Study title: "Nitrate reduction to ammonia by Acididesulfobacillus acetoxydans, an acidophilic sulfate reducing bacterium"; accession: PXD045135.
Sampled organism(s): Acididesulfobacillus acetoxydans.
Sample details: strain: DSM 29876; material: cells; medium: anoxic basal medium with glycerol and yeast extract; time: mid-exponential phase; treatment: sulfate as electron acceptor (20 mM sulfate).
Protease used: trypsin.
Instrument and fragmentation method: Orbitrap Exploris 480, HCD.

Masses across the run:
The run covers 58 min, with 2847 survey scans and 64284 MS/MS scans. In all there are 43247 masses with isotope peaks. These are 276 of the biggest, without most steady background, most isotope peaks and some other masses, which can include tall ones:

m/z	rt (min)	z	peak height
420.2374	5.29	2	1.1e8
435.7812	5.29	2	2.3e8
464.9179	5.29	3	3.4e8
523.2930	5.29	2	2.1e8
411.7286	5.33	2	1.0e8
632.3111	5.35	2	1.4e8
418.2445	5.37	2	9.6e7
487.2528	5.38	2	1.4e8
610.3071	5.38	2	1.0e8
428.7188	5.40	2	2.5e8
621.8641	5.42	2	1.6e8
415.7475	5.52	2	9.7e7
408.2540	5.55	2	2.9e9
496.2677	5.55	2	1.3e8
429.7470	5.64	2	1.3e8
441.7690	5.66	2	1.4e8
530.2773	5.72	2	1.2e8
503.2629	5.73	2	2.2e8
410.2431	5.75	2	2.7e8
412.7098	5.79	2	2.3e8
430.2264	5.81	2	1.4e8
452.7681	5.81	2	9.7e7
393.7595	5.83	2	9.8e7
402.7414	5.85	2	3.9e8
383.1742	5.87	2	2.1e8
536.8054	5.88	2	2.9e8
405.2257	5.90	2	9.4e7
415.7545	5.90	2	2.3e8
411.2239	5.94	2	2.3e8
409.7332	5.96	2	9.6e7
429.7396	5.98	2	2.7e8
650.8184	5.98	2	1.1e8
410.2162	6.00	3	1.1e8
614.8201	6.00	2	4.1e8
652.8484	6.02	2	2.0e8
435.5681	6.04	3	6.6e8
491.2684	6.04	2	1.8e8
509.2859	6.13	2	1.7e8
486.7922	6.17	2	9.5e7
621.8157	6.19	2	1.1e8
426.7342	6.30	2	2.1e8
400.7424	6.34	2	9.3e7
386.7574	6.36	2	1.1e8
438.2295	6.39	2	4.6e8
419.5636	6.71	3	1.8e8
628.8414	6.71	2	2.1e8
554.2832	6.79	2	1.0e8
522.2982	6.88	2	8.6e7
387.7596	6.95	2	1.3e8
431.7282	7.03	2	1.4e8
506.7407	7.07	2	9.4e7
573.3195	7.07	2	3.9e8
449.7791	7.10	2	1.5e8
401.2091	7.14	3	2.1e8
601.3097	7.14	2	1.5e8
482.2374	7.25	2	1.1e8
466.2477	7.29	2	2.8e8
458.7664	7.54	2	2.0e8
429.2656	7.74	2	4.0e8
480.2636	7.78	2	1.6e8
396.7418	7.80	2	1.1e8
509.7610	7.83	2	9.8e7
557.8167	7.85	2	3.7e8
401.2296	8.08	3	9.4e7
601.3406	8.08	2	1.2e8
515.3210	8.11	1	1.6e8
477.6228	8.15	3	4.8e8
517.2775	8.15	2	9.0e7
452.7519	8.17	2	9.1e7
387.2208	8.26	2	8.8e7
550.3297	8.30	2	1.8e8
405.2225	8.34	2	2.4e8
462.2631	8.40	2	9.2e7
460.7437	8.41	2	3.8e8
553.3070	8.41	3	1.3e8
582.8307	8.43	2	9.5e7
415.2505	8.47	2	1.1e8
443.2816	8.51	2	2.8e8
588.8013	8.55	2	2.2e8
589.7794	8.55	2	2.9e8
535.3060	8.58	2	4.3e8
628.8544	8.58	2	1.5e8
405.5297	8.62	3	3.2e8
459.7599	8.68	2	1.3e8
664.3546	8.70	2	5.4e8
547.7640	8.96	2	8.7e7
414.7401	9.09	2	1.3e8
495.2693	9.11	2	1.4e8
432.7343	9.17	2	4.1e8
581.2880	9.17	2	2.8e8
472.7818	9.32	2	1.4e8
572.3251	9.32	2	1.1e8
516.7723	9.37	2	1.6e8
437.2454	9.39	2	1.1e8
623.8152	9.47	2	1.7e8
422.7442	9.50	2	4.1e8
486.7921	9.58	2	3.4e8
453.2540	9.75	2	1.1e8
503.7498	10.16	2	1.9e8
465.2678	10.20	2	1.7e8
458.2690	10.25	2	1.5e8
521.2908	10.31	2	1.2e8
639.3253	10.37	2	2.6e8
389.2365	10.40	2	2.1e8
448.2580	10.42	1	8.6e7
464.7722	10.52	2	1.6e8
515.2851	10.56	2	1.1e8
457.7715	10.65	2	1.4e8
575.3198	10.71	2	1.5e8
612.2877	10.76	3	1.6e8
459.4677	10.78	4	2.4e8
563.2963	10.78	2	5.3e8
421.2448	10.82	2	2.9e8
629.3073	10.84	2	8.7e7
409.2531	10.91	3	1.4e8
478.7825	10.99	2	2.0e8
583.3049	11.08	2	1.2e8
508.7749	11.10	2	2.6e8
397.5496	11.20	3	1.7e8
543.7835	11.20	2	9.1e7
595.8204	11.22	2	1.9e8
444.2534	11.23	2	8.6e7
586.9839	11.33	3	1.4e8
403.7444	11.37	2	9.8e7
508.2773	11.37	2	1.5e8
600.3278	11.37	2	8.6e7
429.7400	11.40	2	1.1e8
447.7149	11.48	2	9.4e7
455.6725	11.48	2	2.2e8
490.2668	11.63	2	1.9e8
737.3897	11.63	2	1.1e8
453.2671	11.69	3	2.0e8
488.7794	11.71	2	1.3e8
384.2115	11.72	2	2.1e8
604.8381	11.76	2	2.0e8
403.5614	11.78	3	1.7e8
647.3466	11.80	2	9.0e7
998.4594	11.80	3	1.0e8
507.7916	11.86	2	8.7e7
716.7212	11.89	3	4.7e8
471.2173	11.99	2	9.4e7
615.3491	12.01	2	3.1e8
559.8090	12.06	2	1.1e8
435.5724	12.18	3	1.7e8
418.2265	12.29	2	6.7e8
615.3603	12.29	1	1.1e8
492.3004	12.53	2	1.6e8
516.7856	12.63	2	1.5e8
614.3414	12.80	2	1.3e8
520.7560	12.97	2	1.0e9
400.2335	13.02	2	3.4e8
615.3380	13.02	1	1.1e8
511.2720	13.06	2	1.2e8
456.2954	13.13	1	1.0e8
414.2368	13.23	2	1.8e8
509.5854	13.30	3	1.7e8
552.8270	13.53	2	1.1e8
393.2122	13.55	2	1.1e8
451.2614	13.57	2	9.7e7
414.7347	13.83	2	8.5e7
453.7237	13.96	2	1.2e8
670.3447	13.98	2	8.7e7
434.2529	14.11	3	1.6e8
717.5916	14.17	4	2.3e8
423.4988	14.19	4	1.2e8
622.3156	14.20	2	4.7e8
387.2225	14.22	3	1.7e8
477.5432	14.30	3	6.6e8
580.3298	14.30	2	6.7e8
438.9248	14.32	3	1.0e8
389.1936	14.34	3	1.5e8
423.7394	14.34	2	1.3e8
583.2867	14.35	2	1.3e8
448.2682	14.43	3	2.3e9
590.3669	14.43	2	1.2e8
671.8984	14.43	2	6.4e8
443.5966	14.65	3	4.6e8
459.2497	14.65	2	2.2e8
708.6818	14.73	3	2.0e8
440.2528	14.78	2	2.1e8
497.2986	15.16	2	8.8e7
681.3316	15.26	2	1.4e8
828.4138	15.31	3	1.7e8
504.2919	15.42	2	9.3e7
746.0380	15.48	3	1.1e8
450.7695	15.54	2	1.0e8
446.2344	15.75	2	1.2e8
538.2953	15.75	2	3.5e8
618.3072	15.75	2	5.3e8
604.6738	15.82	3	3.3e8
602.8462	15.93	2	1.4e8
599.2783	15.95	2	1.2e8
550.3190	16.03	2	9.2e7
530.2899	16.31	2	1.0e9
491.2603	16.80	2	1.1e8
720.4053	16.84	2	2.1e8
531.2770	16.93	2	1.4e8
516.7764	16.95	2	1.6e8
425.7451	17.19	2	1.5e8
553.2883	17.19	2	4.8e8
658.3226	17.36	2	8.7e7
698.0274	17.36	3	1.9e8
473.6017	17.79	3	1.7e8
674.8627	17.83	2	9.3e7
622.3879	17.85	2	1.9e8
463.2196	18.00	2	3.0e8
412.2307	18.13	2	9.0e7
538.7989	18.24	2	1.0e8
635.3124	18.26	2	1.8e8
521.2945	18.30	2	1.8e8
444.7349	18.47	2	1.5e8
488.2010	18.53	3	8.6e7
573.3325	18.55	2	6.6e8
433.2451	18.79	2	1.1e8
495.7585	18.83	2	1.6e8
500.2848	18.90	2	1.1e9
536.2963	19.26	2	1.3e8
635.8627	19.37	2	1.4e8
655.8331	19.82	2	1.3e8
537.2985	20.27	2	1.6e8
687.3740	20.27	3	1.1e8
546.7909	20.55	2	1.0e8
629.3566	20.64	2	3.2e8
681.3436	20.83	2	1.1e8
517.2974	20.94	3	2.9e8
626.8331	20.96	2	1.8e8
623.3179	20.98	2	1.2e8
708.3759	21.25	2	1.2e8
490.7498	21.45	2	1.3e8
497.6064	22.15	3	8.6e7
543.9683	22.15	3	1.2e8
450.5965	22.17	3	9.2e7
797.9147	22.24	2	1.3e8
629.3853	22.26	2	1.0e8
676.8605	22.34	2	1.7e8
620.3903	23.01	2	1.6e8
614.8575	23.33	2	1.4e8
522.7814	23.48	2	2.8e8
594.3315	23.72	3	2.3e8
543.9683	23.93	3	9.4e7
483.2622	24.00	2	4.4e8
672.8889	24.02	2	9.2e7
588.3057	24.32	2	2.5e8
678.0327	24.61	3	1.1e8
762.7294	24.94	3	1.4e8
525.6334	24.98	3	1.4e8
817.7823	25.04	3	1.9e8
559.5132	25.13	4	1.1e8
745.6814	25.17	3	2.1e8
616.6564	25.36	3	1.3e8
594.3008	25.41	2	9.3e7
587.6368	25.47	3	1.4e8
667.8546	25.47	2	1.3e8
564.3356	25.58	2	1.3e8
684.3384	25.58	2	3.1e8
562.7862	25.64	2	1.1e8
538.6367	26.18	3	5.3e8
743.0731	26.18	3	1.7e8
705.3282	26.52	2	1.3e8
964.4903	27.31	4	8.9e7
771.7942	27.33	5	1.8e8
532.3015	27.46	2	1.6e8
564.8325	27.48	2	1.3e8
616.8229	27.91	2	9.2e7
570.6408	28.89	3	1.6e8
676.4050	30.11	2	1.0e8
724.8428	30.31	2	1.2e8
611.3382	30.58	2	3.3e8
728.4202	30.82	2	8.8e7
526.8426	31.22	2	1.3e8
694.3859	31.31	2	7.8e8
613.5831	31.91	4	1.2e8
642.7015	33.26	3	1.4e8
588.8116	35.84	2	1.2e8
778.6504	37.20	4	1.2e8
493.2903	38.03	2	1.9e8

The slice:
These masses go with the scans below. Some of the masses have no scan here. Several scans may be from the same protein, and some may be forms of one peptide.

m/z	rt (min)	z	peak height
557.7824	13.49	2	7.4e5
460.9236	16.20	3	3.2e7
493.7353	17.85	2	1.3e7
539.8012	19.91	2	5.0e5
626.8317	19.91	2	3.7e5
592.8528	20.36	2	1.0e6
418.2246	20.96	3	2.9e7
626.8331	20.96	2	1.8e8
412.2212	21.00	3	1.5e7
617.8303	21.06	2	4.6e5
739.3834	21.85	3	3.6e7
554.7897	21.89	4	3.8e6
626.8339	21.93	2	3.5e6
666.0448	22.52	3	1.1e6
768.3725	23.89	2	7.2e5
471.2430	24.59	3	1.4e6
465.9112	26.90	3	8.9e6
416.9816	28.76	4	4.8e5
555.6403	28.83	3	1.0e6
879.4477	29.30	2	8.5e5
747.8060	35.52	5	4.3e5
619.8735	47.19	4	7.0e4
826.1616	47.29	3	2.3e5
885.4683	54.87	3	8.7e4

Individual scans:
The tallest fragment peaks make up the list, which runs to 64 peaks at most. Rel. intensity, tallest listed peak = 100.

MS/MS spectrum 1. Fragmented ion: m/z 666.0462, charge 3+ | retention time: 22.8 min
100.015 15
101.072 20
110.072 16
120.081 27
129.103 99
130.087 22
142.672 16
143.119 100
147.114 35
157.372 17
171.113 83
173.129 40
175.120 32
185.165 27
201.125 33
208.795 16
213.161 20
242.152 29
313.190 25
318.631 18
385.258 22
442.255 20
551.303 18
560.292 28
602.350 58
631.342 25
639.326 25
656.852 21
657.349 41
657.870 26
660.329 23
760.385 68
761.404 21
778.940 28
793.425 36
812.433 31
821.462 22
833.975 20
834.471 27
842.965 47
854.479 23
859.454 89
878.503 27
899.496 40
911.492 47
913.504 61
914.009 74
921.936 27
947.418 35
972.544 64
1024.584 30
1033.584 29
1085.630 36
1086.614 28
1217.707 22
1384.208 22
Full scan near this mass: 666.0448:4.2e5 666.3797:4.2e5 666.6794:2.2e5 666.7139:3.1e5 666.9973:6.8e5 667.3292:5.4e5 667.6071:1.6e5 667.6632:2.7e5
Best match: AVAAQGADKVILVENEQLK (prob. 99%)
Ions assigned: {"101.072": "Imm-Q", "129.103": "y1-H2O", "130.087": "y1-NH3", "143.119": "a2", "147.114": "y1", "171.113": "b2", "242.152": "b3", "313.190": "b4", "551.303": "b7-H2O", "631.342": "y5", "760.385": "y6", "812.433": "b9", "859.454": "y7", "911.492": "b10", "913.504": "y17^2", "914.009": "y17^2 M+1", "972.544": "y8", "1024.584": "b11", "1085.630": "y9"}

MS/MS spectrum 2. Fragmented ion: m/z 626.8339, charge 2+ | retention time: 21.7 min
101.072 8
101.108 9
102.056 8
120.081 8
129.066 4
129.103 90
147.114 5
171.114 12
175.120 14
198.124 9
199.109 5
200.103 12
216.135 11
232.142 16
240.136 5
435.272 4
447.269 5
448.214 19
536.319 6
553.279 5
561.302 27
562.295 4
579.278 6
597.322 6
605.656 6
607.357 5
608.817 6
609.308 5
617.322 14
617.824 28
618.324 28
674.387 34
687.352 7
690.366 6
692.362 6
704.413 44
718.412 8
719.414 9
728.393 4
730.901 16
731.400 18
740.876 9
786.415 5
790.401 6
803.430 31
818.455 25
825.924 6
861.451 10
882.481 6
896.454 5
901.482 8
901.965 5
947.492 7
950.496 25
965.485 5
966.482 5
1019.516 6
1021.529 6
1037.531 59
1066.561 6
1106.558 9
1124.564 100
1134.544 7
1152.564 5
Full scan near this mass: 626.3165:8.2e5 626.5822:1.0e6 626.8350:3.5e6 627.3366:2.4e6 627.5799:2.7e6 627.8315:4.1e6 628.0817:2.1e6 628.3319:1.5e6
Best match: KSSFELLSEGR (prob. 99%)
Ions assigned: {"101.108": "a1", "102.056": "Imm-E", "120.081": "Imm-F", "175.120": "y1", "198.124": "b2-H2O", "199.109": "b2-NH3", "216.135": "b2", "232.142": "y2", "448.214": "y4", "561.302": "y5", "579.278": "b5", "617.824": "precursor-H2O^2", "618.324": "precursor-NH3^2", "674.387": "y6", "692.362": "b6", "803.430": "y7", "950.496": "y8", "1019.516": "y9-H2O", "1021.529": "b9", "1037.531": "y9", "1106.558": "y10-H2O", "1124.564": "y10"}

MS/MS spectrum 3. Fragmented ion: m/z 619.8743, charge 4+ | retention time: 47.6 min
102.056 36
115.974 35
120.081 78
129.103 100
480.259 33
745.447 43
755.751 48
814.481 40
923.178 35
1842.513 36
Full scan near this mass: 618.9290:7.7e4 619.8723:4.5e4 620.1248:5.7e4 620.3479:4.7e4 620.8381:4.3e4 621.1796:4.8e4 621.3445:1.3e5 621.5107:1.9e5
Best match: KLADQIGEPLVGVILGQGVETLVK (prob. 60%); anything else (prob. 40%)
Ions assigned: {"102.056": "Imm-E", "129.103": "y1-H2O", "745.447": "y7"}

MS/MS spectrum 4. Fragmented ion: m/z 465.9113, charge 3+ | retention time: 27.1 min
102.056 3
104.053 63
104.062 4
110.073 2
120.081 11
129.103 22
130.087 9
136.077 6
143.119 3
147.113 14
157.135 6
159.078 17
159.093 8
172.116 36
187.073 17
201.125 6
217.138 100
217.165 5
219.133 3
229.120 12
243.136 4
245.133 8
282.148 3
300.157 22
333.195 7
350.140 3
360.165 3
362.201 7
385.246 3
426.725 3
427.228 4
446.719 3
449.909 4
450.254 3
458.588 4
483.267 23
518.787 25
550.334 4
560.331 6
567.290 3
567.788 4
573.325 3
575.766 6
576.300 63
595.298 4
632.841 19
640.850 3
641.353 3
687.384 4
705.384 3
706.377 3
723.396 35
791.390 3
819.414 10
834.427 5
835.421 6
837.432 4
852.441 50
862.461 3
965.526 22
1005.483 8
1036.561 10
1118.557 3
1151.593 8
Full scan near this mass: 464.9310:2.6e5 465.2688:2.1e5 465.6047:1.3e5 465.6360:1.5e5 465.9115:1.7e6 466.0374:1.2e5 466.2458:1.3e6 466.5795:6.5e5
Best match: MIDALEYRAWK (prob. 99%)
Ions assigned: {"102.056": "Imm-E", "104.053": "Imm-M", "129.103": "y1-H2O", "130.087": "y1-NH3", "136.077": "Imm-Y", "147.113": "y1", "159.078": "int DA-CO", "159.093": "Imm-W", "187.073": "int DA", "201.125": "int ID-CO", "217.138": "a2", "229.120": "int ID", "243.136": "int LE", "245.133": "b2", "300.157": "int IDA", "333.195": "y2", "360.165": "b3", "362.201": "y5^2", "426.725": "y6^2", "427.228": "y6^2 M+1", "483.267": "y7^2", "518.787": "y8^2", "560.331": "y4", "567.290": "y9-H2O^2", "567.788": "y9-NH3^2", "576.300": "y9^2", "632.841": "y10^2", "706.377": "y5-NH3", "723.396": "y5", "834.427": "y6-H2O", "835.421": "y6-NH3", "852.441": "y6", "965.526": "y7", "1036.561": "y8", "1151.593": "y9"}

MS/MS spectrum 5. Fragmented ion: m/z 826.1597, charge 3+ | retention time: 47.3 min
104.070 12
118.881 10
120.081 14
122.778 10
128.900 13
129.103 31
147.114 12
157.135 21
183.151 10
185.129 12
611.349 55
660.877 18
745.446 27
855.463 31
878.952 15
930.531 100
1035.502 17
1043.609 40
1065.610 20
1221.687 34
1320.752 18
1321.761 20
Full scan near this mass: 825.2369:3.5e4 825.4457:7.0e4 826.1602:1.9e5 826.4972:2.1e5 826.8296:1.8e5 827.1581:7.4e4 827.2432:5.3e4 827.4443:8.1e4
Best match: KLADQIGEPLVGVILGQGVETLVK (prob. 90%)
Ions assigned: {"129.103": "y1-H2O", "147.114": "y1", "157.135": "int LA-CO", "185.129": "int LA", "611.349": "b12^2", "660.877": "b13^2", "745.446": "y7", "855.463": "b8", "930.531": "y9", "1043.609": "y10", "1065.610": "b10", "1221.687": "b12", "1320.752": "b13", "1321.761": "b13 M+1"}

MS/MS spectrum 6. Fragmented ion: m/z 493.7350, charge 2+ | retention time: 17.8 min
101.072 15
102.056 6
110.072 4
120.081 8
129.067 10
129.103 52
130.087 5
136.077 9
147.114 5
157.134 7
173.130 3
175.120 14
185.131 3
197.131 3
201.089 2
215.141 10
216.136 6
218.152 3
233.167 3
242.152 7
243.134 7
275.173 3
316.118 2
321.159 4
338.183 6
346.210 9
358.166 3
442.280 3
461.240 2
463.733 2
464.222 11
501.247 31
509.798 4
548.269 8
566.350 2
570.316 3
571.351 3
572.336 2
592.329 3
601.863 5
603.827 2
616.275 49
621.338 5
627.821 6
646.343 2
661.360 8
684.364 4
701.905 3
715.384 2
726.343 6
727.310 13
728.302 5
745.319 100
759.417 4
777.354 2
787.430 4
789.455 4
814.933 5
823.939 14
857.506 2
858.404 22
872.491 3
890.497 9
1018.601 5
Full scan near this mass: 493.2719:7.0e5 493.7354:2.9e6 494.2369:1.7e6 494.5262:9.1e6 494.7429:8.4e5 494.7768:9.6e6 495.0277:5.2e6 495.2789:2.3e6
Best match: GAIEDYYR (prob. 99%)
Ions assigned: {"101.072": "a2", "102.056": "Imm-E", "129.067": "b2", "136.077": "Imm-Y", "157.134": "int AI-CO", "175.120": "y1", "185.131": "int AI", "215.141": "int IE-CO", "242.152": "b3", "243.134": "int IE", "321.159": "y2-NH3", "338.183": "y2", "358.166": "int IED", "501.247": "y3", "616.275": "y4", "727.310": "y5-H2O", "745.319": "y5", "858.404": "y6"}
Looks chimeric with: ISKEDAEALKTKLSDAGAK, charge 4, m/z 494.53; its peaks: y1 147.114, y2 218.152, y3 275.173, y4 346.210, y5 461.240, y6 548.269, y7 661.360, y8 789.455, y9 890.497, y10 1018.601

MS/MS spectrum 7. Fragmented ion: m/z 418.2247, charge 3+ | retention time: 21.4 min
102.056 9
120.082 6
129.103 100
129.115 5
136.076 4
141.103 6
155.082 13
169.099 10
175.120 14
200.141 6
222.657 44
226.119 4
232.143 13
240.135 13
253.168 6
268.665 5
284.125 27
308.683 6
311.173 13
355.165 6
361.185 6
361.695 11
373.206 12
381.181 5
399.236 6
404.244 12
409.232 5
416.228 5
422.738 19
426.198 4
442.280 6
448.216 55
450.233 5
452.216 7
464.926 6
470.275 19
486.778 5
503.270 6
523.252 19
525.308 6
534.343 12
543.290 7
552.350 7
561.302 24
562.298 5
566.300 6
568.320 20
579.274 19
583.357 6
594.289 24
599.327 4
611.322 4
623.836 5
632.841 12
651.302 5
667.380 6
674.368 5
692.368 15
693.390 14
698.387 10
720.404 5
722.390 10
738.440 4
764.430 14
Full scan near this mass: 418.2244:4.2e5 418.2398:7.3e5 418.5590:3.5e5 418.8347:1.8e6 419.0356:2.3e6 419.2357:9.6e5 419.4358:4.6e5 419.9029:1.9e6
Same neutral mass as scan 2, at another charge and at about the same time. Recurring here: scan 2's b5, b6, y1, y2, y4 and y5.
Best match: KSSFELLSEGR (prob. 99%)
Ions assigned: {"102.056": "Imm-E", "120.082": "Imm-F", "129.115": "Imm-R", "175.120": "y1", "232.143": "y2", "361.185": "y3", "448.216": "y4", "450.233": "b4", "543.290": "y5-H2O", "561.302": "y5", "579.274": "b5", "692.368": "b6"}

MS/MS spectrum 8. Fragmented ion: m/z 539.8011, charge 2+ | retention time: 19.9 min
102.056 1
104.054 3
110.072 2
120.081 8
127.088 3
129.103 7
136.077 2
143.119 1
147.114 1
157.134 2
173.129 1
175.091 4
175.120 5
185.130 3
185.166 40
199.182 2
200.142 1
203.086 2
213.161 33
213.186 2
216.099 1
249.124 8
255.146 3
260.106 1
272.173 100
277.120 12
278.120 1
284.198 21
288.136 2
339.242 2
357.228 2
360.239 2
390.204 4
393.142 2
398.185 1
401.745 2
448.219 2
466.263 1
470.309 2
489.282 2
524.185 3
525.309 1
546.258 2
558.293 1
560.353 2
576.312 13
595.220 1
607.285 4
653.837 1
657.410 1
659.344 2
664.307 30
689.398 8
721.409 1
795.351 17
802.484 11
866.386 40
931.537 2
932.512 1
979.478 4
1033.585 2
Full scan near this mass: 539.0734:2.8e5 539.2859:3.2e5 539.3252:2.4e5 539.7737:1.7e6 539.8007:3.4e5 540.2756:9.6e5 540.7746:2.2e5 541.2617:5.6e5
Best match: FELLSEGRK (prob. 99%)
Ions assigned: {"102.056": "Imm-E", "120.081": "Imm-F", "129.103": "y1-H2O", "147.114": "y1", "249.124": "a2", "277.120": "b2", "360.239": "y3", "390.204": "b3", "401.745": "y7^2", "466.263": "y8^2", "489.282": "y4", "576.312": "y5", "689.398": "y6", "802.484": "y7"}

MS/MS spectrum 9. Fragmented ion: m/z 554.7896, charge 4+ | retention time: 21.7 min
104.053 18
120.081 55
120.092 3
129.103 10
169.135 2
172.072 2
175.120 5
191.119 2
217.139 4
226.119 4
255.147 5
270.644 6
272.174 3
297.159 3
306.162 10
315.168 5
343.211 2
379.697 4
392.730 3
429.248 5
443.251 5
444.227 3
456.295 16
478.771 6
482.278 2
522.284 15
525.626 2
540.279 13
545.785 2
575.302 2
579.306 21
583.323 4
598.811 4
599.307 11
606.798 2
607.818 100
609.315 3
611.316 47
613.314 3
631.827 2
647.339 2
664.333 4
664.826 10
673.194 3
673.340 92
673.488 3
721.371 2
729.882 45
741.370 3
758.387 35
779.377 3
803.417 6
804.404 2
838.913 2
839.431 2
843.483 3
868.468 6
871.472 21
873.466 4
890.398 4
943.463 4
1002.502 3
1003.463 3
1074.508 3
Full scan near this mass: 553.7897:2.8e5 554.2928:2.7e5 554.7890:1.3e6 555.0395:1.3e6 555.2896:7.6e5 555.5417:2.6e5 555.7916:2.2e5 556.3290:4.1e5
Best match: KGEPQAFLMGNSATGRDLAPR (prob. 99%)
Ions assigned: {"104.053": "Imm-M", "120.081": "Imm-F", "172.072": "int GN", "175.120": "y1", "226.119": "int PQ", "255.147": "y2-NH3", "270.644": "b5^2", "272.174": "y2", "297.159": "b3-H2O", "306.162": "b6^2", "315.168": "b3", "343.211": "y3", "379.697": "b7^2", "392.730": "y7^2", "443.251": "y8^2", "444.227": "int PQAF", "456.295": "y4", "478.771": "y9^2", "522.284": "y10^2", "540.279": "b5", "579.306": "y11^2", "583.323": "a6", "598.811": "y12-H2O^2", "599.307": "y12-NH3^2", "607.818": "y12^2", "611.316": "b6", "664.333": "y13-H2O^2", "664.826": "y13-NH3^2", "673.340": "y13^2", "721.371": "y14-NH3^2", "729.882": "y14^2", "758.387": "b7", "803.417": "y15^2", "843.483": "a8", "868.468": "y8-NH3", "871.472": "b8"}

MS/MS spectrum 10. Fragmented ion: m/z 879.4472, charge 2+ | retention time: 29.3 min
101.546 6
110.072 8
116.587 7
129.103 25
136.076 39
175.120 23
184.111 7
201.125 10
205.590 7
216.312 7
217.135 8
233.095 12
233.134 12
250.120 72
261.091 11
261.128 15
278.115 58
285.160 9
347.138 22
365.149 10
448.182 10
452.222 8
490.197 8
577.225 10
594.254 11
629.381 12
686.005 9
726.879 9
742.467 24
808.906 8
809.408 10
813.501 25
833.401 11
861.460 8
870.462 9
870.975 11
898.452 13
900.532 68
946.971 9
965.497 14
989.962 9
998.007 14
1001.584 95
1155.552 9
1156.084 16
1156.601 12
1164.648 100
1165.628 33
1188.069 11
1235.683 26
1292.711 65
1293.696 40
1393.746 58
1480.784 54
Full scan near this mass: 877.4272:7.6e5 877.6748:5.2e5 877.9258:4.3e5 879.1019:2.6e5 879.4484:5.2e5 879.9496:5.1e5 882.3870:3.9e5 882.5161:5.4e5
Best match: NYSTGAYTSALNQVIR (prob. 99%)
Ions assigned: {"136.076": "Imm-Y", "175.120": "y1", "250.120": "a2", "261.091": "b2-NH3", "278.115": "b2", "347.138": "b3-H2O", "365.149": "b3", "448.182": "b4-H2O", "577.225": "b6-NH3", "594.254": "b6", "629.381": "y5", "742.467": "y6", "813.501": "y7", "900.532": "y8", "1001.584": "y9", "1164.648": "y10", "1235.683": "y11", "1292.711": "y12", "1393.746": "y13", "1480.784": "y14"}

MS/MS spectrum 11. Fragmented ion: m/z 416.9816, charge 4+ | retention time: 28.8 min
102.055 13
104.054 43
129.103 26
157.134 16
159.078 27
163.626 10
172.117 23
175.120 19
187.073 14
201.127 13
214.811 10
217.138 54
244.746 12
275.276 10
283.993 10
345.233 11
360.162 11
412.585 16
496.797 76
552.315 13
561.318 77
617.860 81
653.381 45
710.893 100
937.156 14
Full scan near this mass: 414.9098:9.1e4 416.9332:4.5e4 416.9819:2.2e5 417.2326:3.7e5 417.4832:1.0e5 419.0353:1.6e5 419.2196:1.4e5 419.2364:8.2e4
Relative to scan 4, this peptide measures about 269.19 Da heavier. The peaks in common include scan 4's b3. Shifted by that mass, divided by the ion's charge: that scan's y5^2 to 496.797 (y7^2 here), y6^2 to 561.318 (y8^2 here), y7^2 to 617.860 (y9^2 here), y8^2 to 653.381 (y10^2 here), y9^2 to 710.893 (y11^2 here).
Best match: MIDALEYRAWKLR (prob. 99%)
Ions assigned: {"102.055": "Imm-E", "104.054": "Imm-M", "159.078": "int DA-CO", "175.120": "y1", "187.073": "int DA", "217.138": "a2", "360.162": "b3", "496.797": "y7^2", "552.315": "y8-H2O^2", "561.318": "y8^2", "617.860": "y9^2", "653.381": "y10^2", "710.893": "y11^2"}

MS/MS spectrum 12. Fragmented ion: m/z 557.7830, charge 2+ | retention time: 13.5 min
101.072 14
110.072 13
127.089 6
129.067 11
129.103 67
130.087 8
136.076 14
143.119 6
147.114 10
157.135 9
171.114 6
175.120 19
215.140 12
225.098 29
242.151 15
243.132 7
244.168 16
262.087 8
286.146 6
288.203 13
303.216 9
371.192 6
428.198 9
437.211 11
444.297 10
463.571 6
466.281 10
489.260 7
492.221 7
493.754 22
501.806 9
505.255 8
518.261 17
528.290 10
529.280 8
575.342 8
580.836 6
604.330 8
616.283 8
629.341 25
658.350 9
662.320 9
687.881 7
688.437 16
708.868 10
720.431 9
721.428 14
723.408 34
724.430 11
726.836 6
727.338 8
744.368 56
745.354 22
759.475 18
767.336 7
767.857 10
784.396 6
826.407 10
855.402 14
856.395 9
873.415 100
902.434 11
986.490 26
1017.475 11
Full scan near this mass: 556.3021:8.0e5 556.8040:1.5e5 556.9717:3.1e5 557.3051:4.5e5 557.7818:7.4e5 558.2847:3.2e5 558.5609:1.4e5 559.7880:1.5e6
Compared with scan 6, this peptide measures about 128.10 Da heavier. The peaks in common include that scan's b2 and b3. Moved by the same mass: that scan's y1 to 303.216 (y2 here), y2 to 466.281 (y3 here), y3 to 629.341 (y4 here), y4 to 744.368 (y5 here), y5 to 873.415 (y6 here).
Best match: GAIEDYYRK (prob. 99%)
Ions assigned: {"101.072": "a2", "129.067": "b2", "129.103": "y1-H2O", "130.087": "y1-NH3", "136.076": "Imm-Y", "147.114": "y1", "242.151": "b3", "303.216": "y2", "371.192": "b4", "437.211": "y6^2", "466.281": "y3", "493.754": "y7^2", "629.341": "y4", "727.338": "y5-NH3", "744.368": "y5", "855.402": "y6-H2O", "856.395": "y6-NH3", "873.415": "y6", "986.490": "y7"}

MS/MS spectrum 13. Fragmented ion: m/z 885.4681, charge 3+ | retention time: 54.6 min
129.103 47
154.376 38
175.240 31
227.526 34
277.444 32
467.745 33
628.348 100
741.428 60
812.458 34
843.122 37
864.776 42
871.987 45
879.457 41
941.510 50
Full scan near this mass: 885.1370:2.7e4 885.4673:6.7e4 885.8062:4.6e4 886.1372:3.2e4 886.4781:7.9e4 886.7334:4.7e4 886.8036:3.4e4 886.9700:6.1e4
Best match: GKALEEALEITDDDVIEALGGLPER as its M+1 isotope (prob. 60%); anything else (prob. 40%)
Ions assigned: {"628.348": "y6", "741.428": "y7", "812.458": "b8", "879.457": "precursor-NH3^3", "941.510": "b9"}

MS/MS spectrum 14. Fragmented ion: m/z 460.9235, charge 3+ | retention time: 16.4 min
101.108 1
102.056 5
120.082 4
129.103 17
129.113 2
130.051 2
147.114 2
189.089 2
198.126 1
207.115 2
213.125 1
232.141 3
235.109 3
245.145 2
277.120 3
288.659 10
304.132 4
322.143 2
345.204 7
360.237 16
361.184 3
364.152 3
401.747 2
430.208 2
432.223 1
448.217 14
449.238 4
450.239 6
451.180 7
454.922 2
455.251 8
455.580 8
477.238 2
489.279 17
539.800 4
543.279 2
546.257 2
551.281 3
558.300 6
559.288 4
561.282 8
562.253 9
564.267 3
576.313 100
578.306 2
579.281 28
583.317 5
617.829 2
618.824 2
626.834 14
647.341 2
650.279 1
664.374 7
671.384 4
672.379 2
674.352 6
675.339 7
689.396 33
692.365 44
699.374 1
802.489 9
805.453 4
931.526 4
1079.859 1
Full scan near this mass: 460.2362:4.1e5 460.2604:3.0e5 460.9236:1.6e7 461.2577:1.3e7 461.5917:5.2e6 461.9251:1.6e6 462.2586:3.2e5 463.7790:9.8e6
Against scan 2, the neutral mass is about 128.10 Da heavier. Shared peaks include scan 2's b5 and b6. Moved by the same mass: that scan's y2 to 360.237 (y3 here), y4 to 576.313 (y5 here), y5 to 689.396 (y6 here), y6 to 802.489 (y7 here), y7 to 931.526 (y8 here).
Best match: KSSFELLSEGRK (prob. 99%)
Ions assigned: {"101.108": "a1", "102.056": "Imm-E", "120.082": "Imm-F", "129.103": "y1-H2O", "129.113": "Imm-R", "147.114": "y1", "198.126": "b2-H2O", "207.115": "int SF-CO", "235.109": "int SF", "245.145": "y4^2", "277.120": "int FE", "288.659": "y5^2", "304.132": "int SSF-H2O", "322.143": "int SSF", "345.204": "y6^2", "360.237": "y3", "364.152": "int SFE", "401.747": "y7^2", "430.208": "int SEGR", "432.223": "b4-H2O", "450.239": "b4", "454.922": "precursor-H2O^3", "455.251": "precursor-NH3^3", "477.238": "int SFEL", "489.279": "y4", "539.800": "y9^2", "558.300": "y5-H2O", "559.288": "y5-NH3", "562.253": "b5-NH3", "576.313": "y5", "579.281": "b5", "583.317": "y10^2", "617.829": "b11^2", "626.834": "y11^2", "664.374": "a6", "671.384": "y6-H2O", "672.379": "y6-NH3", "674.352": "b6-H2O", "675.339": "b6-NH3", "689.396": "y6", "692.365": "b6", "802.489": "y7", "805.453": "b7", "931.526": "y8"}

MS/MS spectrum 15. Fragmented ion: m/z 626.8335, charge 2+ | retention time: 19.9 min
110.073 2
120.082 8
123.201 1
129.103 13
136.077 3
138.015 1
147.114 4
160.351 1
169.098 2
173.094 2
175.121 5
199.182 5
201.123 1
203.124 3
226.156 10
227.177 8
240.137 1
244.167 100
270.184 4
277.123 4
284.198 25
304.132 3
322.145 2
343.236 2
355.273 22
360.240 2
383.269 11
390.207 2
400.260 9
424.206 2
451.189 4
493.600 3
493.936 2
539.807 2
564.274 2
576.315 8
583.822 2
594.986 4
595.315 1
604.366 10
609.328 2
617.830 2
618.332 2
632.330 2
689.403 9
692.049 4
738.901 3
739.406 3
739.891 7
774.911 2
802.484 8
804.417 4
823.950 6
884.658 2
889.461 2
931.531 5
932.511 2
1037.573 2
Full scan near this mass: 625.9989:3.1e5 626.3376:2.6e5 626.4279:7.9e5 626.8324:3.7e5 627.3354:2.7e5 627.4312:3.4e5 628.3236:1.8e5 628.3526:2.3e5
Relative to scan 14, the neutral mass is about 128.10 Da lighter. The peaks in common include scan 14's y1, y3, y5, y6, y7, y8 and y9^2. Moved by the same mass: that scan's b4 to 322.145 (b3 here), b5 to 451.189 (b4 here), b6 to 564.274 (b5 here).
Best match: SSFELLSEGRK (prob. 99%)
Ions assigned: {"120.082": "Imm-F", "129.103": "y1-H2O", "147.114": "y1", "304.132": "b3-H2O", "322.145": "b3", "360.240": "y3", "451.189": "b4", "539.807": "y9^2", "564.274": "b5", "576.315": "y5", "617.830": "precursor-H2O^2", "618.332": "precursor-NH3^2", "689.403": "y6", "802.484": "y7", "931.531": "y8"}

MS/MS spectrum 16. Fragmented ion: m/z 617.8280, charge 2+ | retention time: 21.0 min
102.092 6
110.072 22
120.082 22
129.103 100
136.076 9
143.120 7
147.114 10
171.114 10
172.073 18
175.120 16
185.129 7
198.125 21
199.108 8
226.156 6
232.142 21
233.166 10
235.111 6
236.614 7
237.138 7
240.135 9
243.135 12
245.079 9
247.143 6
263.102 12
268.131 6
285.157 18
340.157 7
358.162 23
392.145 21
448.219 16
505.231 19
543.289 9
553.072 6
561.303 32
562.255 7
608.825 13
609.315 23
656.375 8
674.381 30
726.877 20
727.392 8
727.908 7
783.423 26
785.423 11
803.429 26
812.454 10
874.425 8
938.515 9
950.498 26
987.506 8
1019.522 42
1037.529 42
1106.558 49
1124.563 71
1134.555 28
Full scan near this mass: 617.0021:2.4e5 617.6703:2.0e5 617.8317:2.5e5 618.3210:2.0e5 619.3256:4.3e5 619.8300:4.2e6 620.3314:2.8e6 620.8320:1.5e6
Compared with scan 7, the neutral mass is about 18.01 Da lighter. The peaks in common include scan 7's y1, y2, y4 and y5.
Best match: KSS(-h2o)FELLSEGR (prob. 70%); KS(-h2o)SFELLSEGR (prob. 20%)
Ions assigned (first sequence): {"120.082": "Imm-F", "175.120": "y1", "198.125": "b2-H2O", "199.108": "b2-NH3", "232.142": "y2", "243.135": "int EL", "268.131": "b3-NH3", "285.157": "b3", "448.219": "y4", "543.289": "y5-H2O", "561.303": "y5", "608.825": "precursor-H2O^2", "609.315": "precursor-NH3^2", "656.375": "y6-H2O", "674.381": "y6", "785.423": "y7-H2O", "803.429": "y7", "950.498": "y8", "1019.522": "y9", "1106.558": "y10"}

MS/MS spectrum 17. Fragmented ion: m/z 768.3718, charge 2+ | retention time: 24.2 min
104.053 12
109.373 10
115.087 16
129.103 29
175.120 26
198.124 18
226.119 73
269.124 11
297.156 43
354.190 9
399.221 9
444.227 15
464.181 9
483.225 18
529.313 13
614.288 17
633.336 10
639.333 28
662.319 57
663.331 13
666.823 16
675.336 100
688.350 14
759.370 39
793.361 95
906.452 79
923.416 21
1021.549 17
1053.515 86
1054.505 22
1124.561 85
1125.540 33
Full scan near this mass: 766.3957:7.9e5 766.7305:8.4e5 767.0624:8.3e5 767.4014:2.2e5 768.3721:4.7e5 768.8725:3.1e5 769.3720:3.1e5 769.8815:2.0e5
Best match: GEPQAFLMGNSATGR (prob. 99%)
Ions assigned: {"104.053": "Imm-M", "175.120": "y1", "198.124": "int PQ-CO", "226.119": "int PQ", "297.156": "int PQA", "444.227": "int PQAF", "483.225": "b5", "662.319": "y7", "666.823": "y13-NH3^2", "675.336": "y13^2", "688.350": "int PQAFLM", "759.370": "precursor-H2O^2", "793.361": "y8", "906.452": "y9", "1053.515": "y10", "1124.561": "y11"}

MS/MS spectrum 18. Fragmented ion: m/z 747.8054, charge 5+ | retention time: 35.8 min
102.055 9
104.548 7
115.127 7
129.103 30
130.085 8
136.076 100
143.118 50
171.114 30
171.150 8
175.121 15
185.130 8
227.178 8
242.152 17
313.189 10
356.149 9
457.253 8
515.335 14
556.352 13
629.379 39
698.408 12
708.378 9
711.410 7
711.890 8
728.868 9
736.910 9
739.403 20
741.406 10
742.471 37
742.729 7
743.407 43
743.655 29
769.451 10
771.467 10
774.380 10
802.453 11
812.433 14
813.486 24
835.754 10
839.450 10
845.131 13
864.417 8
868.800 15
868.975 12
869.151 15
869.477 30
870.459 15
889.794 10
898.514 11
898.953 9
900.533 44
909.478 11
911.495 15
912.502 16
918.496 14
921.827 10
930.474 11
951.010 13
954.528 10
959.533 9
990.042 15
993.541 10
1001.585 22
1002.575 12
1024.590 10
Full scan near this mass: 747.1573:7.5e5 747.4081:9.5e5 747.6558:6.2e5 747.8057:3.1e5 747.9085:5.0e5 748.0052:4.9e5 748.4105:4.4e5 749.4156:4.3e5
Relative to scan 1, this peptide measures about 1738.87 Da heavier. Recurring here: that scan's b2, b3, b4, b9, b10 and b11.
Best match: AVAAQGADKVILVENEQLKNYSTGAYTSALNQVIR (prob. 90%)
Ions assigned: {"102.055": "Imm-E", "136.076": "Imm-Y", "143.118": "a2", "171.114": "b2", "175.121": "y1", "185.130": "int AL", "227.178": "int IL", "242.152": "b3", "313.189": "b4", "515.335": "y4", "629.379": "y5", "742.471": "y6", "812.433": "b9", "868.975": "b17^2", "900.533": "y8", "911.495": "b10", "912.502": "b10 M+1", "1001.585": "y9", "1024.590": "b11"}

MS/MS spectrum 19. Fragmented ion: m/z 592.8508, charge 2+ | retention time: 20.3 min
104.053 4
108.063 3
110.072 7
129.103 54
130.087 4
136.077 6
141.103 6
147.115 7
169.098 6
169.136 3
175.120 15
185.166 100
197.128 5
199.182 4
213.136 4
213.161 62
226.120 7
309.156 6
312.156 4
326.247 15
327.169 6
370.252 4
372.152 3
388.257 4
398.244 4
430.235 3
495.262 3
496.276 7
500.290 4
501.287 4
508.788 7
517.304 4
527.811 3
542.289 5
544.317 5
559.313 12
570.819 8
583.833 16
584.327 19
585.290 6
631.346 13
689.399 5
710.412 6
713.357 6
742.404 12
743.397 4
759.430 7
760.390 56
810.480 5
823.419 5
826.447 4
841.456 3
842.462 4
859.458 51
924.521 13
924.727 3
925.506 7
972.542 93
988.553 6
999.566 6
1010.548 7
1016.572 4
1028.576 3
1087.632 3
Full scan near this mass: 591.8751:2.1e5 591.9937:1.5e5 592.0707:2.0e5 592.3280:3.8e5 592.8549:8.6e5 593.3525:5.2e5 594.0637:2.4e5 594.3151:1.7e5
Relative to scan 1, this peptide measures about 811.43 Da lighter. Shared peaks include that scan's y1, y5, y6, y7 and y8. Moved by the same mass: scan 1's b11 to 213.161 (b2 here).
Best match: VILVENEQLK (prob. 99%)
Ions assigned: {"129.103": "y1-H2O", "130.087": "y1-NH3", "147.115": "y1", "185.166": "a2", "213.161": "b2", "326.247": "b3", "372.152": "int NEQ", "388.257": "y3", "430.235": "y7^2", "517.304": "y4", "631.346": "y5", "760.390": "y6", "841.456": "y7-H2O", "859.458": "y7", "925.506": "b8", "972.542": "y8"}

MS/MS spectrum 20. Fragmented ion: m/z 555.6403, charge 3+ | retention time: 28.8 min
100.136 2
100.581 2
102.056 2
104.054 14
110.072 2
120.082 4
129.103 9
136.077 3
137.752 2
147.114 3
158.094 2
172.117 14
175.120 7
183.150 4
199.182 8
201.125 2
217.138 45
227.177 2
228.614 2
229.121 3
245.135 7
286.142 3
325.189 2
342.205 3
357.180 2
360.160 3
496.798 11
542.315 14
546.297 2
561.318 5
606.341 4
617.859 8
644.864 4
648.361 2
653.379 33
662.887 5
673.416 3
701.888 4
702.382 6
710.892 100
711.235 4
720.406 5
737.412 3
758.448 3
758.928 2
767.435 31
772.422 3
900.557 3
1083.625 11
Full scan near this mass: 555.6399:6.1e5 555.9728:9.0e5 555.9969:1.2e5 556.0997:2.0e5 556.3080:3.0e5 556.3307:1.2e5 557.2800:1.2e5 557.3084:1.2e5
Same neutral mass as scan 11, at another charge and at about the same time. The peaks in common include that scan's b3, y1, y7^2, y8^2, y9^2, y10^2 and y11^2.
Best match: MIDALEYRAWKLR (prob. 99%)
Ions assigned: {"102.056": "Imm-E", "104.054": "Imm-M", "136.077": "Imm-Y", "158.094": "y1-NH3", "175.120": "y1", "201.125": "int ID-CO", "217.138": "a2", "229.121": "int ID", "245.135": "b2", "360.160": "b3", "496.798": "y7^2", "561.318": "y8^2", "617.859": "y9^2", "644.864": "y10-NH3^2", "653.379": "y10^2", "673.416": "y5", "701.888": "y11-H2O^2", "702.382": "y11-NH3^2", "710.892": "y11^2", "758.928": "y12-NH3^2", "767.435": "y12^2"}

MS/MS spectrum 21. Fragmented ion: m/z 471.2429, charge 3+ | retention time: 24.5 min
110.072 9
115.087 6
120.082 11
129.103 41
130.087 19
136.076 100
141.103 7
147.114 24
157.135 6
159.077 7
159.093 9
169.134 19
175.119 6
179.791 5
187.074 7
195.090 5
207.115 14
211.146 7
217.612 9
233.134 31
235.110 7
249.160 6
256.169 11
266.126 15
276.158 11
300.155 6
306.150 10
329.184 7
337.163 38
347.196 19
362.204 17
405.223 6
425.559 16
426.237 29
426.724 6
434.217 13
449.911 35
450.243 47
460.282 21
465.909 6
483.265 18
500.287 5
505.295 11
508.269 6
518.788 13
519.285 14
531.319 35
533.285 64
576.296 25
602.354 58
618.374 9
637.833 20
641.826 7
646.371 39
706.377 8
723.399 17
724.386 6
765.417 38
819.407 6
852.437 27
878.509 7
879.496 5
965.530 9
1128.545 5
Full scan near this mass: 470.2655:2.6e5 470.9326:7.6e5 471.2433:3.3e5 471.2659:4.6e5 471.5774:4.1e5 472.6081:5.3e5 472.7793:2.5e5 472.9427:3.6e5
Relative to scan 4, this peptide measures about 15.99 Da heavier. Shared peaks include scan 4's y5, y5^2, y6, y6^2, y7, y7^2, y8^2 and y9^2.
Best match: M(ox)IDALEYRAWK (prob. 99%)
Ions assigned: {"129.103": "y1-H2O", "130.087": "y1-NH3", "136.076": "Imm-Y", "147.114": "y1", "159.093": "Imm-W", "233.134": "a2", "300.155": "int IDA", "362.204": "y5^2", "426.724": "y6^2", "449.911": "precursor-CH4SO^3", "450.243": "precursor-CH4SO^3 M+1", "483.265": "y7^2", "518.788": "y8^2", "519.285": "y8^2 M+1", "576.296": "y9^2", "706.377": "y5-NH3", "723.399": "y5", "852.437": "y6", "965.530": "y7"}
Looks chimeric with: GHAAPVLYAALAEK, charge 3, m/z 470.93; its peaks: b2 195.090, b3 266.126, y2 276.158, b4 337.163, y3 347.196, b5 434.217, y4 460.282, y5 531.319, b6 533.285, y6 602.354, b7 646.371, y7 765.417, y8 878.509

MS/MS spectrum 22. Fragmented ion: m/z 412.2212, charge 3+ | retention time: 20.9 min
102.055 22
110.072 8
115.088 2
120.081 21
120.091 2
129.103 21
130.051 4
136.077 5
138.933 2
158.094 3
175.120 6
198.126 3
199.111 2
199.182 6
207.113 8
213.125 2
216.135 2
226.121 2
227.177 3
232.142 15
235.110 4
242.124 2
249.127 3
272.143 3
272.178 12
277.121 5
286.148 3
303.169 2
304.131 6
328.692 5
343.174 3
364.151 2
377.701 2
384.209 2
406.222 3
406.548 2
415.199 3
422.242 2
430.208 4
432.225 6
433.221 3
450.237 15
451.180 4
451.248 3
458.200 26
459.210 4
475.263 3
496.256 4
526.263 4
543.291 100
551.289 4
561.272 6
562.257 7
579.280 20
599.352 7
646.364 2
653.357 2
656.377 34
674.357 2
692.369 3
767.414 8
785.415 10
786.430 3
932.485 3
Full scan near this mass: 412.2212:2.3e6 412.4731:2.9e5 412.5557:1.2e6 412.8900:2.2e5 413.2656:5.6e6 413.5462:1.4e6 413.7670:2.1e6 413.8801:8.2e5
Compared with scan 7, this peptide measures about 18.01 Da lighter. Recurring here: that scan's b4, b5, b6, y1 and y2. Moved by the same mass: that scan's y3 to 343.174, y4 to 430.208, y5 to 543.291.
Best match: KSSFELLSE(-h2o)GR (prob. 55%); KSSFELLS(-h2o)EGR (prob. 30%)
Ions assigned (first sequence): {"102.055": "Imm-E", "120.081": "Imm-F", "158.094": "y1-NH3", "175.120": "y1", "198.126": "b2-H2O", "199.111": "b2-NH3", "199.182": "int LL-CO", "207.113": "int SF-CO", "216.135": "b2", "227.177": "int LL", "232.142": "y2", "235.110": "int SF", "277.121": "int FE", "303.169": "b3", "328.692": "y6^2", "343.174": "y3", "364.151": "int SFE", "384.209": "y7-H2O^2", "406.222": "precursor-H2O^3", "406.548": "precursor-NH3^3", "422.242": "a4", "430.208": "y4", "432.225": "b4-H2O", "450.237": "b4", "526.263": "y5-NH3", "543.291": "y5", "551.289": "a5", "561.272": "b5-H2O", "562.257": "b5-NH3", "579.280": "b5", "656.377": "y6", "674.357": "b6-H2O", "692.369": "b6", "767.414": "y7-H2O", "785.415": "y7", "932.485": "y8"}

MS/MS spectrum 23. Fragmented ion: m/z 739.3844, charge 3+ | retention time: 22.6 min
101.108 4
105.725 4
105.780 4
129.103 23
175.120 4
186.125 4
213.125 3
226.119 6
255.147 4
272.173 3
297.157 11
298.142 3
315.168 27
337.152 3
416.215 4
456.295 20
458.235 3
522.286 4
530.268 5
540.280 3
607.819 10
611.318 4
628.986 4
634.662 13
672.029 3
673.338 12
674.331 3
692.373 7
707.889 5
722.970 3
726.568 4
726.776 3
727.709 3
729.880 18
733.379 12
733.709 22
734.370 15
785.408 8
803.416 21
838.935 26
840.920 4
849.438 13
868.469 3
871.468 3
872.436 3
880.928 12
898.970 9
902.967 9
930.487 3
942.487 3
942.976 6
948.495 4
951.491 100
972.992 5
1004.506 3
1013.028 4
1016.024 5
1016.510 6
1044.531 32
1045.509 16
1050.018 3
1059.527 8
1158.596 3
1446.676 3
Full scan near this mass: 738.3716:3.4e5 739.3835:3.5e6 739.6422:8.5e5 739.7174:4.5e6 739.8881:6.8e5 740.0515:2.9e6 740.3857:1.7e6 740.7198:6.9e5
The same neutral mass as scan 9, in a different charge state. Shared peaks include scan 9's y1, y2, y4, y10^2, y12^2, y13^2, y14^2 and y15^2.
Best match: KGEPQAFLMGNSATGRDLAPR (prob. 99%)
Ions assigned: {"101.108": "a1", "175.120": "y1", "186.125": "b2", "226.119": "int PQ", "255.147": "y2-NH3", "272.173": "y2", "297.157": "b3-H2O", "298.142": "b3-NH3", "315.168": "b3", "456.295": "y4", "522.286": "y10^2", "530.268": "b10^2", "540.280": "b5", "607.819": "y12^2", "611.318": "b6", "634.662": "y18^3", "673.338": "y13^2", "729.880": "y14^2", "733.379": "precursor-H2O^3", "733.709": "precursor-NH3^3", "803.416": "y15^2", "838.935": "y16^2", "868.469": "y8-NH3", "871.468": "b8", "880.928": "b17^2", "902.967": "y17^2", "942.487": "y18-H2O^2", "942.976": "y18-NH3^2", "951.491": "y18^2", "972.992": "b19^2", "1044.531": "y20^2", "1059.527": "b10"}

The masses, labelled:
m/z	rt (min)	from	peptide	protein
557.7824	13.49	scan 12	GAIEDYYRK	NIF system FeS cluster assembly, NifU, N-terminal (A0A8S0X594)
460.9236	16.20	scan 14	KSSFELLSEGRK	Electron transfer flavoprotein subunit alpha (A0A8S0WVS4)
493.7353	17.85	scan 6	GAIEDYYR	NIF system FeS cluster assembly, NifU, N-terminal (A0A8S0X594)
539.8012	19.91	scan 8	FELLSEGRK	Electron transfer flavoprotein subunit alpha (A0A8S0WVS4)
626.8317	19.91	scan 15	SSFELLSEGRK	Electron transfer flavoprotein subunit alpha (A0A8S0WVS4)
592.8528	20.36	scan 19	VILVENEQLK	Electron transfer flavoprotein subunit alpha (A0A8S0WVS4)
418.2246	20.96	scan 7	KSSFELLSEGR	Electron transfer flavoprotein subunit alpha (A0A8S0WVS4)
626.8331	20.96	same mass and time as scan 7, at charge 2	KSSFELLSEGR	Electron transfer flavoprotein subunit alpha (A0A8S0WVS4)
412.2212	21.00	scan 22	KSSFELLSE(-h2o)GR (site uncertain)	Electron transfer flavoprotein subunit alpha (A0A8S0WVS4)
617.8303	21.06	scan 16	KSS(-h2o)FELLSEGR (site uncertain)	Electron transfer flavoprotein subunit alpha (A0A8S0WVS4)
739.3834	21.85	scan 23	KGEPQAFLMGNSATGRDLAPR	Electron transfer flavoprotein subunit alpha (A0A8S0WVS4)
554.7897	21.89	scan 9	KGEPQAFLMGNSATGRDLAPR	Electron transfer flavoprotein subunit alpha (A0A8S0WVS4)
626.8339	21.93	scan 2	KSSFELLSEGR	Electron transfer flavoprotein subunit alpha (A0A8S0WVS4)
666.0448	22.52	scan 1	AVAAQGADKVILVENEQLK	Electron transfer flavoprotein subunit alpha (A0A8S0WVS4)
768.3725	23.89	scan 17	GEPQAFLMGNSATGR	Electron transfer flavoprotein subunit alpha (A0A8S0WVS4)
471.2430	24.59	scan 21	M(ox)IDALEYRAWK	Carbon monoxide dehydrogenase (A0A8S0WZ83)
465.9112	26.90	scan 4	MIDALEYRAWK	Carbon monoxide dehydrogenase (A0A8S0WZ83)
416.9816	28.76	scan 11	MIDALEYRAWKLR	Carbon monoxide dehydrogenase (A0A8S0WZ83)
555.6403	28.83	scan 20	MIDALEYRAWKLR	Carbon monoxide dehydrogenase (A0A8S0WZ83)
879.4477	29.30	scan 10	NYSTGAYTSALNQVIR	Electron transfer flavoprotein subunit alpha (A0A8S0WVS4)
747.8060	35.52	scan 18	AVAAQGADKVILVENEQLKNYSTGAYTSALNQVIR	Electron transfer flavoprotein subunit alpha (A0A8S0WVS4)
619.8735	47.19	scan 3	KLADQIGEPLVGVILGQGVETLVK (uncertain)	Electron transfer flavoprotein subunit alpha (A0A8S0WVS4), if the peptide is right
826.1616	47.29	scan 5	KLADQIGEPLVGVILGQGVETLVK	Electron transfer flavoprotein subunit alpha (A0A8S0WVS4)
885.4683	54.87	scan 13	GKALEEALEITDDDVIEALGGLPER as its M+1 isotope (uncertain)	NIF system FeS cluster assembly, NifU, N-terminal (A0A8S0X594), if the peptide is right

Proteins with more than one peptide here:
- Scans 1, 2, 5, 7, 8, 9, 10, 14, 15, 16, 17, 18, 19, 22 and 23: 11 peptides of Electron transfer flavoprotein subunit alpha (DEACI_0460, A0A8S0WVS4). These scans cover residues 18-108 of its 329 residues. Scan 3 may belong here too.
- Scans 4, 11, 20 and 21: 2 peptides of Carbon monoxide dehydrogenase (DEACI_1305, A0A8S0WZ83). These scans cover residues 643-655 of its 672 residues.
- Scans 6 and 12: 2 peptides of NIF system FeS cluster assembly, NifU, N-terminal (DEACI_2117, A0A8S0X594). These scans cover residues 116-124 of its 130 residues. Scan 13 may belong here too.